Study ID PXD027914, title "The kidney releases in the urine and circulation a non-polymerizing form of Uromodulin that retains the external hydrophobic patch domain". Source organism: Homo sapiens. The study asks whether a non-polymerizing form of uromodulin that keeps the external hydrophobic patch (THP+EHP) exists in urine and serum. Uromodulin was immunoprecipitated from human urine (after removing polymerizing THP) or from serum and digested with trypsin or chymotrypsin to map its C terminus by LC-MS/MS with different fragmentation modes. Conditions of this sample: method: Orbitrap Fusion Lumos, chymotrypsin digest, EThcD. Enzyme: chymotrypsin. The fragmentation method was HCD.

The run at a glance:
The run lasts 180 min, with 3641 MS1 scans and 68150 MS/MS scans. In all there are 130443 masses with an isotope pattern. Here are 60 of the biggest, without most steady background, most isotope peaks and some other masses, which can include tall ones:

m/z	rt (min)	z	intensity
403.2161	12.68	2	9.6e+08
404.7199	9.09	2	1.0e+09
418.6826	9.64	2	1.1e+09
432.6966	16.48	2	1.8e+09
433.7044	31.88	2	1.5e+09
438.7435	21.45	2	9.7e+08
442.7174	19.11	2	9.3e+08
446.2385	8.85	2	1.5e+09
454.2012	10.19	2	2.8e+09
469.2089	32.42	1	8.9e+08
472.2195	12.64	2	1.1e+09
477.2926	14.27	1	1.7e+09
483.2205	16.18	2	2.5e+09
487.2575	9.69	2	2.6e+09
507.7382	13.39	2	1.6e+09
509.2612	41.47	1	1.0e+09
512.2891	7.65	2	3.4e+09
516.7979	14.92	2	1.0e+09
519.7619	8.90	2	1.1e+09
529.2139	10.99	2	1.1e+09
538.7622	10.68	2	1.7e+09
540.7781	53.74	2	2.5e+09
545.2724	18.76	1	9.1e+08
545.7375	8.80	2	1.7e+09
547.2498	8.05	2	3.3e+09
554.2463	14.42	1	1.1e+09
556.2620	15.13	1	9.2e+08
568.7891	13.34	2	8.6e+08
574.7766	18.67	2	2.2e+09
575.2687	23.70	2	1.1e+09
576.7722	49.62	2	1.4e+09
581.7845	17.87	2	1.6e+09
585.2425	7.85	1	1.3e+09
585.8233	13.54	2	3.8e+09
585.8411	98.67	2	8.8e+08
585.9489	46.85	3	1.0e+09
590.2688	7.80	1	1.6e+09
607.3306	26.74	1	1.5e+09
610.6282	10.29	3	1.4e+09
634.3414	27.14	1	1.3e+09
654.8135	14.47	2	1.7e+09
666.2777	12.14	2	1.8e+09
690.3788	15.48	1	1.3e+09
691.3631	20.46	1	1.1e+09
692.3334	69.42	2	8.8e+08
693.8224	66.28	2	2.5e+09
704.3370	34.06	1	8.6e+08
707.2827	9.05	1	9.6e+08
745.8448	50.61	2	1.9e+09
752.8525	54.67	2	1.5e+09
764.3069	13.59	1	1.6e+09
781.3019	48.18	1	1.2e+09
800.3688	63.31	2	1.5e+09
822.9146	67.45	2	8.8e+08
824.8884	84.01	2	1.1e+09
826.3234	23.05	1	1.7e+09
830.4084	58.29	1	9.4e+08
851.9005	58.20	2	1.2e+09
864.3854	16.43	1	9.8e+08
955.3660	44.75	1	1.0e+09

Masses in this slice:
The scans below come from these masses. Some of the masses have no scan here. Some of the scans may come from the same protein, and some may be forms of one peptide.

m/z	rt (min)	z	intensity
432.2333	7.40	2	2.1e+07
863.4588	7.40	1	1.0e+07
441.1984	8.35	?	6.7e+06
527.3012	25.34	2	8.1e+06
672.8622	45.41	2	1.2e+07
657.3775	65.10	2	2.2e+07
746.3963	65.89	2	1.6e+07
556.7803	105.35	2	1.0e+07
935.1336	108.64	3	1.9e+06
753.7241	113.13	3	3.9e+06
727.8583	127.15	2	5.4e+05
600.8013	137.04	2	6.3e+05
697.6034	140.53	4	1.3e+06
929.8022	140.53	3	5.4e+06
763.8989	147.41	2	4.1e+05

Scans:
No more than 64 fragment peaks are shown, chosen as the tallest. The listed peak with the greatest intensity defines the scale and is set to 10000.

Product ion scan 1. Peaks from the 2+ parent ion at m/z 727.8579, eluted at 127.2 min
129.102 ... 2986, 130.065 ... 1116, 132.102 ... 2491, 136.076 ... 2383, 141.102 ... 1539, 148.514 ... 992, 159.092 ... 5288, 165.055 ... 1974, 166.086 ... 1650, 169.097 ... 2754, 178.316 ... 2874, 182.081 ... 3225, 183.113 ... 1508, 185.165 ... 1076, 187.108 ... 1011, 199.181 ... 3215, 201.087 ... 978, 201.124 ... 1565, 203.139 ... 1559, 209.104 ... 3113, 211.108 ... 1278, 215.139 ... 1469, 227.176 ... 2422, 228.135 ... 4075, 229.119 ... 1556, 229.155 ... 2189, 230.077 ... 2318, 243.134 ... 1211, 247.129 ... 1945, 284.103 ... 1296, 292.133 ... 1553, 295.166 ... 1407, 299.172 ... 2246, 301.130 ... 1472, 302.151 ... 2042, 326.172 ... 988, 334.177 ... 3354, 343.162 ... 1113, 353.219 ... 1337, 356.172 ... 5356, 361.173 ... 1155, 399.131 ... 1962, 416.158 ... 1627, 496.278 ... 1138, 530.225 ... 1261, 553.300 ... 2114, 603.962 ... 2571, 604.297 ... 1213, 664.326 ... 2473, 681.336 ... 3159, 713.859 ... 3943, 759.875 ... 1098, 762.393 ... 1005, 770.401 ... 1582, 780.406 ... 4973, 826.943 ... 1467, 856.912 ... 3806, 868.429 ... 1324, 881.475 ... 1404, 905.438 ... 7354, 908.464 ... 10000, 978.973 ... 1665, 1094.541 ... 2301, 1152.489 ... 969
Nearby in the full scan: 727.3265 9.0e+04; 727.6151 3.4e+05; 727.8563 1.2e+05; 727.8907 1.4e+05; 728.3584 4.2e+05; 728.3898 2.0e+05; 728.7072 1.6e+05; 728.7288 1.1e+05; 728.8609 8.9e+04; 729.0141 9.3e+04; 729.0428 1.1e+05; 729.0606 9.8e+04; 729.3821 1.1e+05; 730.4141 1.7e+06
Sequence: AHFPLDVQWNDL
Confidence: 99%
Peak assignments:
| m/z | ion |
|---|---|
| 132.10 | y1 |
| 247.13 | y2 |
| 361.17 | y3 |
| 209.10 | b2 |
| 356.17 | b3 |
| 681.34 | b6 |
| 780.41 | b7 |
| 908.46 | b8 |
| 1094.54 | b9 |
| 229.12 | y2-18 |
| 343.16 | y3-18 |
| 530.23 | y4-17 |
| 762.39 | b7-18 |
| 326.17 | internal-PLD |
| 416.16 | internal-WND |
| 553.30 | internal-PLDVQ |
| 159.09 | imm(W) |

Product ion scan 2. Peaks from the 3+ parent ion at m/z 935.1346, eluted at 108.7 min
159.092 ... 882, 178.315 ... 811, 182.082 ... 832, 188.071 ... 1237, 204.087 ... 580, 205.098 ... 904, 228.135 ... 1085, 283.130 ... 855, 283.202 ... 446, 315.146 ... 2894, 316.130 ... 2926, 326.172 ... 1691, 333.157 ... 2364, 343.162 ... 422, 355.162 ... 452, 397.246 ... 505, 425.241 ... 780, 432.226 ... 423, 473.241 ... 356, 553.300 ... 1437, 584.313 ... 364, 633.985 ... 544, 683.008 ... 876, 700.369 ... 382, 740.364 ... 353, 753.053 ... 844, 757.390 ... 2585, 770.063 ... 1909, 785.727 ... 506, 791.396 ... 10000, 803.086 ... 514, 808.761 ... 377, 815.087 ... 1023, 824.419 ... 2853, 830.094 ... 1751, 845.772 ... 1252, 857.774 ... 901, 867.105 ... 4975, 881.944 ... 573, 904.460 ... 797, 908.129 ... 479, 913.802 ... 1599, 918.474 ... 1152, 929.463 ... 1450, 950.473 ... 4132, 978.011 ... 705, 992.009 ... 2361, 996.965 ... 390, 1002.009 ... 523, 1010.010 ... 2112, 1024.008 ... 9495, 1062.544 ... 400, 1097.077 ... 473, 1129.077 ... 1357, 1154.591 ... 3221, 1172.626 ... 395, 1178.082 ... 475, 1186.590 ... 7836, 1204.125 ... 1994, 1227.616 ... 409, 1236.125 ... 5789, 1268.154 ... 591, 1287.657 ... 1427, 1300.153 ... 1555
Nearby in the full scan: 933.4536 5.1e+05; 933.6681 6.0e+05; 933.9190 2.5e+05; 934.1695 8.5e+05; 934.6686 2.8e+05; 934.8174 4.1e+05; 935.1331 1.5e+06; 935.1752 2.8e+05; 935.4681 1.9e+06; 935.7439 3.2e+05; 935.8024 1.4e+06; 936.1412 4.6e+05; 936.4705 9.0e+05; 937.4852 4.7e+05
Sequence: SSTAITRQVVEN(+0.98)M(+15.99)TRAHFPLDVQW
Confidence: 85%
Also possible: other (15%)
Peak assignments:
| m/z | ion |
|---|---|
| 205.10 | y1 |
| 333.16 | y2 |
| 432.23 | y3 |
| 757.39 | y6 |
| 904.46 | y7 |
| 1172.63 | b11 |
| 1287.66 | b12 |
| 881.94 | b16^2 |
| 950.47 | b17^2 |
| 1024.01 | b18^2 |
| 1129.08 | b20^2 |
| 1186.59 | b21^2 |
| 1236.13 | b22^2 |
| 1300.15 | b23^2 |
| 315.15 | y2-18 |
| 316.13 | y2-17 |
| 740.36 | y6-17 |
| 700.37 | b7-17 |
| 1178.08 | b21-17^2 |
| 1227.62 | b22-17^2 |
| 913.80 | parent-64^3 |
| 929.46 | parent-17^3 |
| 228.14 | internal-QV |
| 326.17 | internal-PLD |
| 343.16 | internal-DVQ |
| 425.24 | internal-PLDV |
| 473.24 | internal-FPLD |
| 553.30 | internal-PLDVQ |
| 159.09 | imm(W) |

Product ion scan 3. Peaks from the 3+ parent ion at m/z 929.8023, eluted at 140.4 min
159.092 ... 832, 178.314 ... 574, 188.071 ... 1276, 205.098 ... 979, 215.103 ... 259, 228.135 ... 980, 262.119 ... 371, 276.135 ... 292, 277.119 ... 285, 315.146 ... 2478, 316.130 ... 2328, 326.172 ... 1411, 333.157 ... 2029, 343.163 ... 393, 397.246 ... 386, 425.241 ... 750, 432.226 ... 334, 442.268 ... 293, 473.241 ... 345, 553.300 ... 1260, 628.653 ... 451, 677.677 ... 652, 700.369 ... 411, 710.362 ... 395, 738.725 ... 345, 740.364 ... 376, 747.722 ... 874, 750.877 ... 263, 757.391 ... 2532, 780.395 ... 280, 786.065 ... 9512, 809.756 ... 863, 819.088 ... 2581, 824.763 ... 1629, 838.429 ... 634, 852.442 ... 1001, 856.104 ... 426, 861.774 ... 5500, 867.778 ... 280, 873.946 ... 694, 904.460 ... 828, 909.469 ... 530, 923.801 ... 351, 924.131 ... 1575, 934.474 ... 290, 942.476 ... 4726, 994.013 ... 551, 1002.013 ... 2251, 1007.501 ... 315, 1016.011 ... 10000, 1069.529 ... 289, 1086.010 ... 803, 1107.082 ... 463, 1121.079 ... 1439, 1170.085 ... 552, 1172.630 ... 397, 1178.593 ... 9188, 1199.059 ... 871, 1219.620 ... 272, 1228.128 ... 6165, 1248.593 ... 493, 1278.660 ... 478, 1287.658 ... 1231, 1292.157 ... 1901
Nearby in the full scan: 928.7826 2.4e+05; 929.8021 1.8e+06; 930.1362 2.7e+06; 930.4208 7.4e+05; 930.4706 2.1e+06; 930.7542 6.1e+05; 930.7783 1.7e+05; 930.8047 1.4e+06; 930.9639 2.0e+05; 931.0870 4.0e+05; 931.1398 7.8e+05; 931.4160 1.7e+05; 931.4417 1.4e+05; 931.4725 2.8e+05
Compared with scan 2, the neutral mass is about 16.00 Da lighter. Shared peaks include scan 2's b11, b12, y1, y2, y3, y6 and y7. Moved by the same mass, divided by the ion's charge: scan 2's b16^2 to 873.95, b17^2 to 942.48, b18^2 to 1016.01, b20^2 to 1121.08, b21^2 to 1178.59.
Sequence: SSTAITRQVVEN(+0.98)MTRAHFPLDVQW
Confidence: 90%
Peak assignments:
| m/z | ion |
|---|---|
| 205.10 | y1 |
| 333.16 | y2 |
| 432.23 | y3 |
| 757.39 | y6 |
| 904.46 | y7 |
| 750.88 | y12^2 |
| 1172.63 | b11 |
| 1287.66 | b12 |
| 838.43 | b15^2 |
| 873.95 | b16^2 |
| 942.48 | b17^2 |
| 1016.01 | b18^2 |
| 1121.08 | b20^2 |
| 1178.59 | b21^2 |
| 1228.13 | b22^2 |
| 1292.16 | b23^2 |
| 315.15 | y2-18 |
| 316.13 | y2-17 |
| 740.36 | y6-17 |
| 700.37 | b7-17 |
| 1007.50 | b18-17^2 |
| 1170.09 | b21-17^2 |
| 1219.62 | b22-17^2 |
| 923.80 | parent-18^3 |
| 924.13 | parent-17^3 |
| 215.10 | internal-DV |
| 228.14 | internal-QV |
| 326.17 | internal-PLD |
| 343.16 | internal-DVQ |
| 425.24 | internal-PLDV |
| 473.24 | internal-FPLD |
| 553.30 | internal-PLDVQ |
| 159.09 | imm(W) |

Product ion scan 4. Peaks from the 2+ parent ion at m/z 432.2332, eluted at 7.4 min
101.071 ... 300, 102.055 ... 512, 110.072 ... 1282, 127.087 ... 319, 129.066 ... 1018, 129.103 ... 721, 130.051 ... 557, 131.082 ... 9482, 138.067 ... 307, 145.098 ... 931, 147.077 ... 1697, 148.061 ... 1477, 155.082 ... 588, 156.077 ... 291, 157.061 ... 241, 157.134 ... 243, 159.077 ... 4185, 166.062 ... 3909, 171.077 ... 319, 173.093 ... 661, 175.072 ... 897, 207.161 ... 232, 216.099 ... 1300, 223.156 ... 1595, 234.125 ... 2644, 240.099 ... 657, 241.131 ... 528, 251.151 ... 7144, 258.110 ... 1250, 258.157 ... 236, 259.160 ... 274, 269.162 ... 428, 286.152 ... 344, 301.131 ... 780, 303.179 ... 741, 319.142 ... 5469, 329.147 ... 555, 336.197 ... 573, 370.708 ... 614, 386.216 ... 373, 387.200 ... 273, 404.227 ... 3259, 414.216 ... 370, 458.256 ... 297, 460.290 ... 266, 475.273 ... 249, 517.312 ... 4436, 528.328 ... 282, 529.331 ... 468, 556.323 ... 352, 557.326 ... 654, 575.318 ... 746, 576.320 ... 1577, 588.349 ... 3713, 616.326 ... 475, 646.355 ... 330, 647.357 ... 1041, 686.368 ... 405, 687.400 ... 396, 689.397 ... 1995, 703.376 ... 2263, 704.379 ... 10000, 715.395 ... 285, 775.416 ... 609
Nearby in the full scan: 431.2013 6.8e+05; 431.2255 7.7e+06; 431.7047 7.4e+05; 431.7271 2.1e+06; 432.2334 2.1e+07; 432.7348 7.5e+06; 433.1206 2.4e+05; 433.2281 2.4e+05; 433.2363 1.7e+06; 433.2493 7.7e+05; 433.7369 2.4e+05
Sequence: SSTAITRQ
Confidence: 99%
Peak assignments:
| m/z | ion |
|---|---|
| 147.08 | y1 |
| 303.18 | y2 |
| 404.23 | y3 |
| 517.31 | y4 |
| 259.16 | y4^2 |
| 588.35 | y5 |
| 689.40 | y6 |
| 175.07 | b2 |
| 129.07 | y1-18 |
| 130.05 | y1-17 |
| 286.15 | y2-17 |
| 386.22 | y3-18 |
| 387.20 | y3-17 |
| 336.20 | y6-18^2 |
| 157.06 | b2-18 |
| 258.11 | b3-18 |
| 329.15 | b4-18 |
| 101.07 | imm(Q) |

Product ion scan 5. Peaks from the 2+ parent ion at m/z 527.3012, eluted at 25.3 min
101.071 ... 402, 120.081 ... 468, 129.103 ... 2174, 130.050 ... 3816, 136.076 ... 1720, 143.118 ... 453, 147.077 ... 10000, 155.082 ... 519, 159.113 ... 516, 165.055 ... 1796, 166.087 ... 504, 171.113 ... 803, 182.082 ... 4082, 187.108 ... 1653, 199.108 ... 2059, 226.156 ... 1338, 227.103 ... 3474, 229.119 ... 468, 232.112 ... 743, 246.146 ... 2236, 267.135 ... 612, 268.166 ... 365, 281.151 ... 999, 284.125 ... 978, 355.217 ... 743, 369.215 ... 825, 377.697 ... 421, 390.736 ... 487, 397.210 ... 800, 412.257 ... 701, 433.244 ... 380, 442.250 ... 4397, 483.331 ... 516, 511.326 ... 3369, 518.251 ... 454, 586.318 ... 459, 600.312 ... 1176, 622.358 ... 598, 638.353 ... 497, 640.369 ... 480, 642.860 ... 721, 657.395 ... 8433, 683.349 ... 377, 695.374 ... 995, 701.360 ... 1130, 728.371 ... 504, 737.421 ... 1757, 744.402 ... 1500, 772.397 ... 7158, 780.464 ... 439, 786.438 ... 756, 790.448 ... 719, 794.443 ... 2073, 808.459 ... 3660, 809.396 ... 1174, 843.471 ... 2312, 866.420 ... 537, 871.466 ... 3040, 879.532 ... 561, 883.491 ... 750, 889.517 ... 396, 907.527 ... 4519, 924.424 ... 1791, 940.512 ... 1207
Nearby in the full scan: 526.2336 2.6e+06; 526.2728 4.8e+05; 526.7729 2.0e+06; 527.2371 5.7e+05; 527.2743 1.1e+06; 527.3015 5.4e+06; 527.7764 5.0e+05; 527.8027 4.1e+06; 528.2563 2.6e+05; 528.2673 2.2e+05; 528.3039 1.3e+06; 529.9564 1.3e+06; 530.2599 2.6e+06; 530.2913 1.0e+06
Sequence: LGPEPKSVVQ
Confidence: 99%
Peak assignments:
| m/z | ion |
|---|---|
| 147.08 | y1 |
| 246.15 | y2 |
| 657.40 | y6 |
| 786.44 | y7 |
| 883.49 | y8 |
| 442.25 | y8^2 |
| 940.51 | y9 |
| 171.11 | b2 |
| 268.17 | b3 |
| 397.21 | b4 |
| 622.36 | b6 |
| 808.46 | b8 |
| 907.53 | b9 |
| 130.05 | y1-17 |
| 229.12 | y2-17 |
| 640.37 | y6-17 |
| 433.24 | y8-18^2 |
| 790.45 | b8-18 |
| 889.52 | b9-18 |
| 143.12 | a2 |
| 369.22 | a4 |
| 780.46 | a8 |
| 879.53 | a9 |
| 155.08 | internal-GP |
| 159.11 | internal-SV-28 |
| 187.11 | internal-SV |
| 199.11 | internal-PE-28 |
| 226.16 | internal-PK |
| 227.10 | internal-PE |
| 284.13 | internal-GPE |
| 412.26 | internal-PKSV |
| 511.33 | internal-PKSVV |
| 638.35 | internal-PEPKSV |
| 101.07 | imm(Q) |

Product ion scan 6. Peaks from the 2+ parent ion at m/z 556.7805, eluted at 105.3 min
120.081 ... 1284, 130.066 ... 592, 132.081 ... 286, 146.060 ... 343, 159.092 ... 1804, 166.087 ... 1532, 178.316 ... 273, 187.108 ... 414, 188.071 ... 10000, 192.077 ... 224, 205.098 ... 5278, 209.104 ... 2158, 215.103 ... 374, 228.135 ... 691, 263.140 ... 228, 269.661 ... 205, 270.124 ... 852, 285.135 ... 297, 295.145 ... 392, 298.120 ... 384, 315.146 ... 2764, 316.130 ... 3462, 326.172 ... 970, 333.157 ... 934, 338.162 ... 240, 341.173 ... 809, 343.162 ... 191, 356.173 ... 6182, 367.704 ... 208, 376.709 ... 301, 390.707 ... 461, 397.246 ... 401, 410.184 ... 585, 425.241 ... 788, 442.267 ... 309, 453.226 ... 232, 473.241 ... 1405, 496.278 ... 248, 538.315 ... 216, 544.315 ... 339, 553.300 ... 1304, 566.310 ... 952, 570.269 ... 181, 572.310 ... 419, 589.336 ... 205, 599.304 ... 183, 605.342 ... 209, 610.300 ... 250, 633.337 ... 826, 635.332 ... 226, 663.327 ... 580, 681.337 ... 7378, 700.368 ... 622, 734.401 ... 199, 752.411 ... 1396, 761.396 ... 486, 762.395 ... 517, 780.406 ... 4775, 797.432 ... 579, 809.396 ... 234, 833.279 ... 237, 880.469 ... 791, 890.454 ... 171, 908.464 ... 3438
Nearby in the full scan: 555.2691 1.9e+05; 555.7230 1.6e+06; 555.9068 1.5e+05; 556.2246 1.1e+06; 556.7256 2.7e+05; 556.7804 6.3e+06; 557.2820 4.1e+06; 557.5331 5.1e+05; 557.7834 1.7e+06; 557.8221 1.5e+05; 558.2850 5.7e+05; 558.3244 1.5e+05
Against scan 1, this peptide measures about 342.15 Da lighter. Shared peaks include scan 1's b2, b3, b6, b7 and b8.
Sequence: AHFPLDVQW
Confidence: 99%
Peak assignments:
| m/z | ion |
|---|---|
| 205.10 | y1 |
| 333.16 | y2 |
| 209.10 | b2 |
| 356.17 | b3 |
| 453.23 | b4 |
| 566.31 | b5 |
| 681.34 | b6 |
| 341.17 | b6^2 |
| 780.41 | b7 |
| 390.71 | b7^2 |
| 908.46 | b8 |
| 315.15 | y2-18 |
| 316.13 | y2-17 |
| 338.16 | b3-18 |
| 663.33 | b6-18 |
| 762.40 | b7-18 |
| 890.45 | b8-18 |
| 538.32 | a5 |
| 752.41 | a7 |
| 880.47 | a8 |
| 187.11 | internal-DV-28 |
| 215.10 | internal-DV |
| 228.14 | internal-VQ |
| 285.14 | internal-HF |
| 326.17 | internal-PLD |
| 343.16 | internal-DVQ |
| 425.24 | internal-PLDV |
| 473.24 | internal-FPLD |
| 553.30 | internal-PLDVQ |
| 120.08 | imm(F) |
| 159.09 | imm(W) |

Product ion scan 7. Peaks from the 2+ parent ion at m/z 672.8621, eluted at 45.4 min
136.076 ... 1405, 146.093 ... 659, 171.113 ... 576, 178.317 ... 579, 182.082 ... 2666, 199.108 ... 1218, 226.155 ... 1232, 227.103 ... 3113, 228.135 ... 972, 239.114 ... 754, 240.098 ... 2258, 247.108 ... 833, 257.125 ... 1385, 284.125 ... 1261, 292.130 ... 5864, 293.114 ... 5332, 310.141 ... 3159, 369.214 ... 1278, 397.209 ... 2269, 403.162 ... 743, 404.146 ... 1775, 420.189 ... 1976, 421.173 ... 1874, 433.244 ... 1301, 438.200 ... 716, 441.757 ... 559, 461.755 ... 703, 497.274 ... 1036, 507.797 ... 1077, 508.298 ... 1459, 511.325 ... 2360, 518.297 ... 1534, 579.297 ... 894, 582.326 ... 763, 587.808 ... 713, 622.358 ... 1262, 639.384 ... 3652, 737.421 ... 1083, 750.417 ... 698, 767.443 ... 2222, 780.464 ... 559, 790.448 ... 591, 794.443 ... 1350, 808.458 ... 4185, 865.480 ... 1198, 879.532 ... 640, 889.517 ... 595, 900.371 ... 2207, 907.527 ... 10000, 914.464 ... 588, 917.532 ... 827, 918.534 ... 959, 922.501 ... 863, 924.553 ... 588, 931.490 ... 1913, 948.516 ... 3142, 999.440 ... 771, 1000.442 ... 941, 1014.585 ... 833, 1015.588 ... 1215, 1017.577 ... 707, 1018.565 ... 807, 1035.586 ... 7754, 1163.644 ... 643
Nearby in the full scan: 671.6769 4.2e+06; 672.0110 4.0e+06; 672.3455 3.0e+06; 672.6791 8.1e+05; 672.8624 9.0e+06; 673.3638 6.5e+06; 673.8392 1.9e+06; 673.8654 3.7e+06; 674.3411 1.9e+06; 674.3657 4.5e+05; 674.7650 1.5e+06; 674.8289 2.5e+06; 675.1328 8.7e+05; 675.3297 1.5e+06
Relative to scan 5, this peptide measures about 291.12 Da heavier. Recurring here: that scan's b2, b4, b6, b8 and b9. Moved by the same mass, divided by the ion's charge: that scan's y1 to 438.20 (y3 here), y6 to 948.52 (y8 here), y8^2 to 587.81 (y10^2 here).
Sequence: LGPEPKSVVQQY
Confidence: 99%
Peak assignments:
| m/z | ion |
|---|---|
| 182.08 | y1 |
| 310.14 | y2 |
| 438.20 | y3 |
| 948.52 | y8 |
| 587.81 | y10^2 |
| 171.11 | b2 |
| 397.21 | b4 |
| 622.36 | b6 |
| 808.46 | b8 |
| 907.53 | b9 |
| 1035.59 | b10 |
| 518.30 | b10^2 |
| 1163.64 | b11 |
| 582.33 | b11^2 |
| 292.13 | y2-18 |
| 293.11 | y2-17 |
| 420.19 | y3-18 |
| 421.17 | y3-17 |
| 931.49 | y8-17 |
| 579.30 | y10-17^2 |
| 790.45 | b8-18 |
| 889.52 | b9-18 |
| 1017.58 | b10-18 |
| 1018.57 | b10-17 |
| 369.21 | a4 |
| 780.46 | a8 |
| 879.53 | a9 |
| 199.11 | internal-PE-28 |
| 226.16 | internal-PK |
| 227.10 | internal-PE |
| 228.14 | internal-VQ |
| 257.13 | internal-QQ |
| 284.13 | internal-GPE |
| 511.33 | internal-PKSVV |
| 639.38 | internal-PKSVVQ |
| 136.08 | imm(Y) |

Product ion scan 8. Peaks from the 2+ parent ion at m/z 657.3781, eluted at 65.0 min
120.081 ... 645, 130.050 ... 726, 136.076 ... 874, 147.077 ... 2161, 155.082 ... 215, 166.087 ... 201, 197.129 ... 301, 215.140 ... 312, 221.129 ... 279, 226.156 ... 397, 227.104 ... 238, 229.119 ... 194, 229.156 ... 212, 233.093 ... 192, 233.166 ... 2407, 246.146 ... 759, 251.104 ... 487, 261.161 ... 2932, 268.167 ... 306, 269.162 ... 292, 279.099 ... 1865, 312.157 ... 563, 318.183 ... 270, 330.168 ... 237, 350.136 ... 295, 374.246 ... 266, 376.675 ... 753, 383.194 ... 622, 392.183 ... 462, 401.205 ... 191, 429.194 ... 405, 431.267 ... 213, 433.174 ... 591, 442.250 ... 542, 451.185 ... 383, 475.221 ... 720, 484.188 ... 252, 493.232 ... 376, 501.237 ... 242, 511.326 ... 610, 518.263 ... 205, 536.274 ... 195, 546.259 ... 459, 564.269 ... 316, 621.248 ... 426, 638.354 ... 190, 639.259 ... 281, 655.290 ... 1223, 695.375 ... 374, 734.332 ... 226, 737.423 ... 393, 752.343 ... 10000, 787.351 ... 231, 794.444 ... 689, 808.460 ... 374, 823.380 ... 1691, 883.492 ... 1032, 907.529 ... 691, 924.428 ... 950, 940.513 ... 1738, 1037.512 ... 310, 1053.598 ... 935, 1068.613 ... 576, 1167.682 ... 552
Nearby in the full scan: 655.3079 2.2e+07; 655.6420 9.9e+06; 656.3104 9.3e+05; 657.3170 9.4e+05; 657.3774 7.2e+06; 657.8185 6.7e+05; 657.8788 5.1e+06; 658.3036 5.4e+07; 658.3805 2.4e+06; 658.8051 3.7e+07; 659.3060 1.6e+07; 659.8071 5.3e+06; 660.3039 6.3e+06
Against scan 5, the neutral mass is about 260.15 Da heavier. Shared peaks include that scan's y1, y2, y8, y8^2 and y9. Moved by the same mass: scan 5's b2 to 431.27 (b4 here), b8 to 1068.61 (b10 here), b9 to 1167.68 (b11 here).
Sequence: IFLGPEPKSVVQ
Confidence: 90%
Peak assignments:
| m/z | ion |
|---|---|
| 147.08 | y1 |
| 246.15 | y2 |
| 883.49 | y8 |
| 442.25 | y8^2 |
| 940.51 | y9 |
| 1053.60 | y10 |
| 261.16 | b2 |
| 374.25 | b3 |
| 431.27 | b4 |
| 1068.61 | b10 |
| 1167.68 | b11 |
| 130.05 | y1-17 |
| 229.12 | y2-17 |
| 233.17 | a2 |
| 268.17 | internal-LGP |
| 318.18 | internal-FLG |
| 511.33 | internal-PKSVV |
| 638.35 | internal-PEPKSV |
| 120.08 | imm(F) |

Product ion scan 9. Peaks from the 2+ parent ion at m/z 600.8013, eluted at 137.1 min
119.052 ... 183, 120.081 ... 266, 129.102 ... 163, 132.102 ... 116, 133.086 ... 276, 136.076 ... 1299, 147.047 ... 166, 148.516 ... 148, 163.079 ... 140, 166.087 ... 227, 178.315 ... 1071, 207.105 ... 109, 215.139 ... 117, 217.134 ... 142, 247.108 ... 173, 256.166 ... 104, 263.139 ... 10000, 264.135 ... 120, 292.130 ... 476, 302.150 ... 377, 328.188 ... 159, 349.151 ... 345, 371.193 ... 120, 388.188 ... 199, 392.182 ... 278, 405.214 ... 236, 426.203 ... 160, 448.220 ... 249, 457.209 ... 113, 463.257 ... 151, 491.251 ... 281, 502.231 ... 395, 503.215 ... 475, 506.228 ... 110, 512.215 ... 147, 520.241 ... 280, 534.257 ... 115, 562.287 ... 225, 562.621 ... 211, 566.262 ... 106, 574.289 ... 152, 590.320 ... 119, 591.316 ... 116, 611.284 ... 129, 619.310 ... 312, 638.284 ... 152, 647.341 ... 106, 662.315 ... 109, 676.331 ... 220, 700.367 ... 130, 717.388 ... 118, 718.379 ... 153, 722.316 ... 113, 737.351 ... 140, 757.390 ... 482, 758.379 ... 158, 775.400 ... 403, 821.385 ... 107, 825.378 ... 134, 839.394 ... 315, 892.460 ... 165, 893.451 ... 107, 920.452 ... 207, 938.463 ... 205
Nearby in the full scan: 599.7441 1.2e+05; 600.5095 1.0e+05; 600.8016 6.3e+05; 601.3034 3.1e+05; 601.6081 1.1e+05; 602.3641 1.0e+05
Sequence: QYLDVVGYPF
Confidence: 99%
Peak assignments:
| m/z | ion |
|---|---|
| 166.09 | y1 |
| 263.14 | y2 |
| 426.20 | y3 |
| 292.13 | b2 |
| 405.21 | b3 |
| 520.24 | b4 |
| 619.31 | b5 |
| 718.38 | b6 |
| 775.40 | b7 |
| 938.46 | b8 |
| 388.19 | b3-17 |
| 502.23 | b4-18 |
| 503.22 | b4-17 |
| 700.37 | b6-18 |
| 757.39 | b7-18 |
| 758.38 | b7-17 |
| 920.45 | b8-18 |
| 264.14 | a2 |
| 591.32 | a5 |
| 256.17 | internal-VVG |
| 328.19 | internal-LDV |
| 371.19 | internal-DVVG |
| 392.18 | internal-YLD |
| 491.25 | internal-YLDV |
| 120.08 | imm(F) |
| 136.08 | imm(Y) |

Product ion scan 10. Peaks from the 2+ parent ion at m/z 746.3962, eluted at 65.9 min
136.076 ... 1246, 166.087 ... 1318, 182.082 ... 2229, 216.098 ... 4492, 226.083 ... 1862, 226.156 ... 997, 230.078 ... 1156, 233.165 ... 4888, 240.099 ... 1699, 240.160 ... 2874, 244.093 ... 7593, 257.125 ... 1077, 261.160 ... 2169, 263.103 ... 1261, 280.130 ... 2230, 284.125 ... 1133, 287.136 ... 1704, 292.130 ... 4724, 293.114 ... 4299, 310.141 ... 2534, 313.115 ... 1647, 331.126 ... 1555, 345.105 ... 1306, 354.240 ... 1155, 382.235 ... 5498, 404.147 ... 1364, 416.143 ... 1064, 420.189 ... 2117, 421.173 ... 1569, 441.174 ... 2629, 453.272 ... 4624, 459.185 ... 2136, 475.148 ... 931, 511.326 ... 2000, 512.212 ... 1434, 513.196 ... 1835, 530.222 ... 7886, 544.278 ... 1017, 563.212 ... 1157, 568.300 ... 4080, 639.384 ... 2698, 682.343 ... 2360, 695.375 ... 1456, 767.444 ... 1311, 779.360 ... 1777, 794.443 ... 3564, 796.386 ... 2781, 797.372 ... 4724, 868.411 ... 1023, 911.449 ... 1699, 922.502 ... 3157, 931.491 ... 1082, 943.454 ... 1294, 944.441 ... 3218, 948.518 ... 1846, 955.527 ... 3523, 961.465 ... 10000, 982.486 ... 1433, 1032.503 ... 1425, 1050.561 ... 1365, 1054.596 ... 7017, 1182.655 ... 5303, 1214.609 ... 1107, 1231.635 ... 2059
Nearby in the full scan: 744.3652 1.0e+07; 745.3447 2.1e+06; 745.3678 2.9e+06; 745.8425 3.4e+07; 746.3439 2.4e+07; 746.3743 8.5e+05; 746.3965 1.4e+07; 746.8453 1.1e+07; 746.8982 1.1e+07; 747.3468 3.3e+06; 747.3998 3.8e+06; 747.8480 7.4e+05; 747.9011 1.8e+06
Relative to scan 7, the neutral mass is about 147.07 Da heavier. The peaks in common include scan 7's y1, y2 and y8. Shifted by that mass: that scan's b4 to 544.28 (b5 here), b8 to 955.53 (b9 here), b9 to 1054.60 (b10 here), b10 to 1182.66 (b11 here).
Sequence: FLGPEPKSVVQQY
Confidence: 99%
Peak assignments:
| m/z | ion |
|---|---|
| 182.08 | y1 |
| 310.14 | y2 |
| 948.52 | y8 |
| 1231.64 | y11 |
| 261.16 | b2 |
| 544.28 | b5 |
| 955.53 | b9 |
| 1054.60 | b10 |
| 1182.66 | b11 |
| 292.13 | y2-18 |
| 293.11 | y2-17 |
| 420.19 | y3-18 |
| 421.17 | y3-17 |
| 931.49 | y8-17 |
| 1214.61 | y11-17 |
| 233.17 | a2 |
| 284.13 | internal-GPE |
| 511.33 | internal-PKSVV |
| 639.38 | internal-PKSVVQ |
| 136.08 | imm(Y) |

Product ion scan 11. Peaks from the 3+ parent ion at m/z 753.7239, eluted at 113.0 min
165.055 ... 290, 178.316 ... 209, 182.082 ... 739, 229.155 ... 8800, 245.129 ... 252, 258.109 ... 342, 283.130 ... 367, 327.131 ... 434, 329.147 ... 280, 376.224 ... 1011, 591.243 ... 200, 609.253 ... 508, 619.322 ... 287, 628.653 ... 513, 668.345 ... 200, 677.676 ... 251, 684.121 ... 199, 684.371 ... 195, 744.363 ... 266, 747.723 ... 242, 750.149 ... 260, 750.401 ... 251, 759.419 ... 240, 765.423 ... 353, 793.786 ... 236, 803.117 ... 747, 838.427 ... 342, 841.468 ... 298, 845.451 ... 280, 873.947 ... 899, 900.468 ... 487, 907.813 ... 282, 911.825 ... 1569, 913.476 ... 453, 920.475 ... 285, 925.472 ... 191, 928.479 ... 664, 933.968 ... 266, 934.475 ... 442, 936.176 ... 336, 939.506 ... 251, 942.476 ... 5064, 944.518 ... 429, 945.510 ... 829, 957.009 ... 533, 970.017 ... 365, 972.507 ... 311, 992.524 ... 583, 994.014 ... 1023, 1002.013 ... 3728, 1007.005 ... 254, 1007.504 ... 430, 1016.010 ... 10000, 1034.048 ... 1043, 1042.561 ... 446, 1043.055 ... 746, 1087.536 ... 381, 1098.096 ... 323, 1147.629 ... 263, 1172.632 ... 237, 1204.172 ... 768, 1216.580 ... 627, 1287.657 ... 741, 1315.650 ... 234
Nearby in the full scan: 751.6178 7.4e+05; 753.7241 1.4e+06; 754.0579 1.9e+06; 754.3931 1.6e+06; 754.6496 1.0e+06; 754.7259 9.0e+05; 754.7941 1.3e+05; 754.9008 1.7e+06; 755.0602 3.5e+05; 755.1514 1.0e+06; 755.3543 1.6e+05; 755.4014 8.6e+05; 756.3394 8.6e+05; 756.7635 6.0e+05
Relative to scan 3, this peptide measures about 528.24 Da lighter. Shared peaks include that scan's b11, b12, b15^2, b16^2, b17^2 and b18^2. Shifted by that mass: that scan's y6 to 229.16 (y2 here), y7 to 376.22 (y3 here).
Sequence: SSTAITRQVVEN(+0.98)MTRAHFPL
Confidence: 99%
Peak assignments:
| m/z | ion |
|---|---|
| 229.16 | y2 |
| 376.22 | y3 |
| 841.47 | y7 |
| 972.51 | y8 |
| 1087.54 | y9 |
| 1216.58 | y10 |
| 1315.65 | y11 |
| 900.47 | y15^2 |
| 957.01 | y16^2 |
| 992.52 | y17^2 |
| 1043.06 | y18^2 |
| 845.45 | b8 |
| 944.52 | b9 |
| 1172.63 | b11 |
| 1287.66 | b12 |
| 838.43 | b15^2 |
| 873.95 | b16^2 |
| 942.48 | b17^2 |
| 1016.01 | b18^2 |
| 1034.05 | y18-18^2 |
| 258.11 | b3-18 |
| 329.15 | b4-18 |
| 933.97 | b17-17^2 |
| 1007.01 | b18-18^2 |
| 1007.50 | b18-17^2 |
| 747.72 | parent-18^3 |
| 245.13 | internal-FP |
| 934.48 | b17-17^2 iso1 |

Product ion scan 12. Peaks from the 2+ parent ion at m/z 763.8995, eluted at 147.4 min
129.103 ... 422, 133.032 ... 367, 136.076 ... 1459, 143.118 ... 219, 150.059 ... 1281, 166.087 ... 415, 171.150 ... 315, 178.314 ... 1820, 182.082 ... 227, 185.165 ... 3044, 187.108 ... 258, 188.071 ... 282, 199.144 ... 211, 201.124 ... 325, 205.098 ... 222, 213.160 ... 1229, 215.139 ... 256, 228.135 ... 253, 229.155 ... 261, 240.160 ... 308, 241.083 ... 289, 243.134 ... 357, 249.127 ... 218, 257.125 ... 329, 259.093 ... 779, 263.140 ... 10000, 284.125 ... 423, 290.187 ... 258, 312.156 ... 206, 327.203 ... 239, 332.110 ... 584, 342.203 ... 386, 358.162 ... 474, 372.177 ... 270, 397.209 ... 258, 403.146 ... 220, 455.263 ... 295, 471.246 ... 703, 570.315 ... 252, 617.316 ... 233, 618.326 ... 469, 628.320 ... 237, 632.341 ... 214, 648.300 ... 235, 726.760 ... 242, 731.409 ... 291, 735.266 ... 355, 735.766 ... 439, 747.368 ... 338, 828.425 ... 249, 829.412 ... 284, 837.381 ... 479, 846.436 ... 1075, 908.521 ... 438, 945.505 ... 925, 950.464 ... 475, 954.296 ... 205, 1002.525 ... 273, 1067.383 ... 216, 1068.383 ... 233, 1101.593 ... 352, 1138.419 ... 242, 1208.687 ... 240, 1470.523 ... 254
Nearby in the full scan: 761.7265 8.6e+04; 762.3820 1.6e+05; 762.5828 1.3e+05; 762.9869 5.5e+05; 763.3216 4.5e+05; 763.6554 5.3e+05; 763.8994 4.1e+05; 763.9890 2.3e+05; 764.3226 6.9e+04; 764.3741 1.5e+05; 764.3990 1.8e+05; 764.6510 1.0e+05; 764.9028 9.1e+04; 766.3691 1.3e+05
Against scan 9, the neutral mass is about 326.20 Da heavier. The peaks in common include scan 9's y1 and y2. Shifted by that mass: scan 9's b2 to 618.33 (b5 here), b3 to 731.41 (b6 here), b4 to 846.44 (b7 here), b5 to 945.51 (b8 here), b7 to 1101.59 (b10 here).
Sequence: VVQQYLDVVGYPF
Confidence: 99%
Peak assignments:
| m/z | ion |
|---|---|
| 166.09 | y1 |
| 263.14 | y2 |
| 199.14 | b2 |
| 327.20 | b3 |
| 455.26 | b4 |
| 618.33 | b5 |
| 731.41 | b6 |
| 846.44 | b7 |
| 945.51 | b8 |
| 1101.59 | b10 |
| 828.43 | b7-18 |
| 829.41 | b7-17 |
| 171.15 | a2 |
| 228.14 | internal-VQ |
| 257.13 | internal-QQ |
| 136.08 | imm(Y) |

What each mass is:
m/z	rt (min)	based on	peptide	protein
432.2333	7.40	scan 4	SSTAITRQ	GAA
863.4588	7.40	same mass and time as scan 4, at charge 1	SSTAITRQ	GAA
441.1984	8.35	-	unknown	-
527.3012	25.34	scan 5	LGPEPKSVVQ	GAA
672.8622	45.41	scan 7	LGPEPKSVVQQY	GAA
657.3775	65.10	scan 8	IFLGPEPKSVVQ	GAA
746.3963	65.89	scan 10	FLGPEPKSVVQQY	GAA
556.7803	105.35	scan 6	AHFPLDVQW	GAA
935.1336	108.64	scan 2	SSTAITRQVVEN(+0.98)M(+15.99)TRAHFPLDVQW	GAA
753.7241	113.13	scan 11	SSTAITRQVVEN(+0.98)MTRAHFPL	GAA
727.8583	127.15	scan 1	AHFPLDVQWNDL	GAA
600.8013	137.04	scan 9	QYLDVVGYPF	GAA
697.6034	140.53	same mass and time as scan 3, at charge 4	SSTAITRQVVEN(+0.98)MTRAHFPLDVQW	GAA
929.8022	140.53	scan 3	SSTAITRQVVEN(+0.98)MTRAHFPLDVQW	GAA
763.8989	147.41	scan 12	VVQQYLDVVGYPF	GAA

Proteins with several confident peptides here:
- Scans 1, 2, 3, 4, 5, 6, 7, 8, 9, 10, 11 and 12: 11 peptides of Lysosomal alpha-glucosidase (GAA, P10253). These scans cover residues 341-362 and 379-405 of its 952 residues.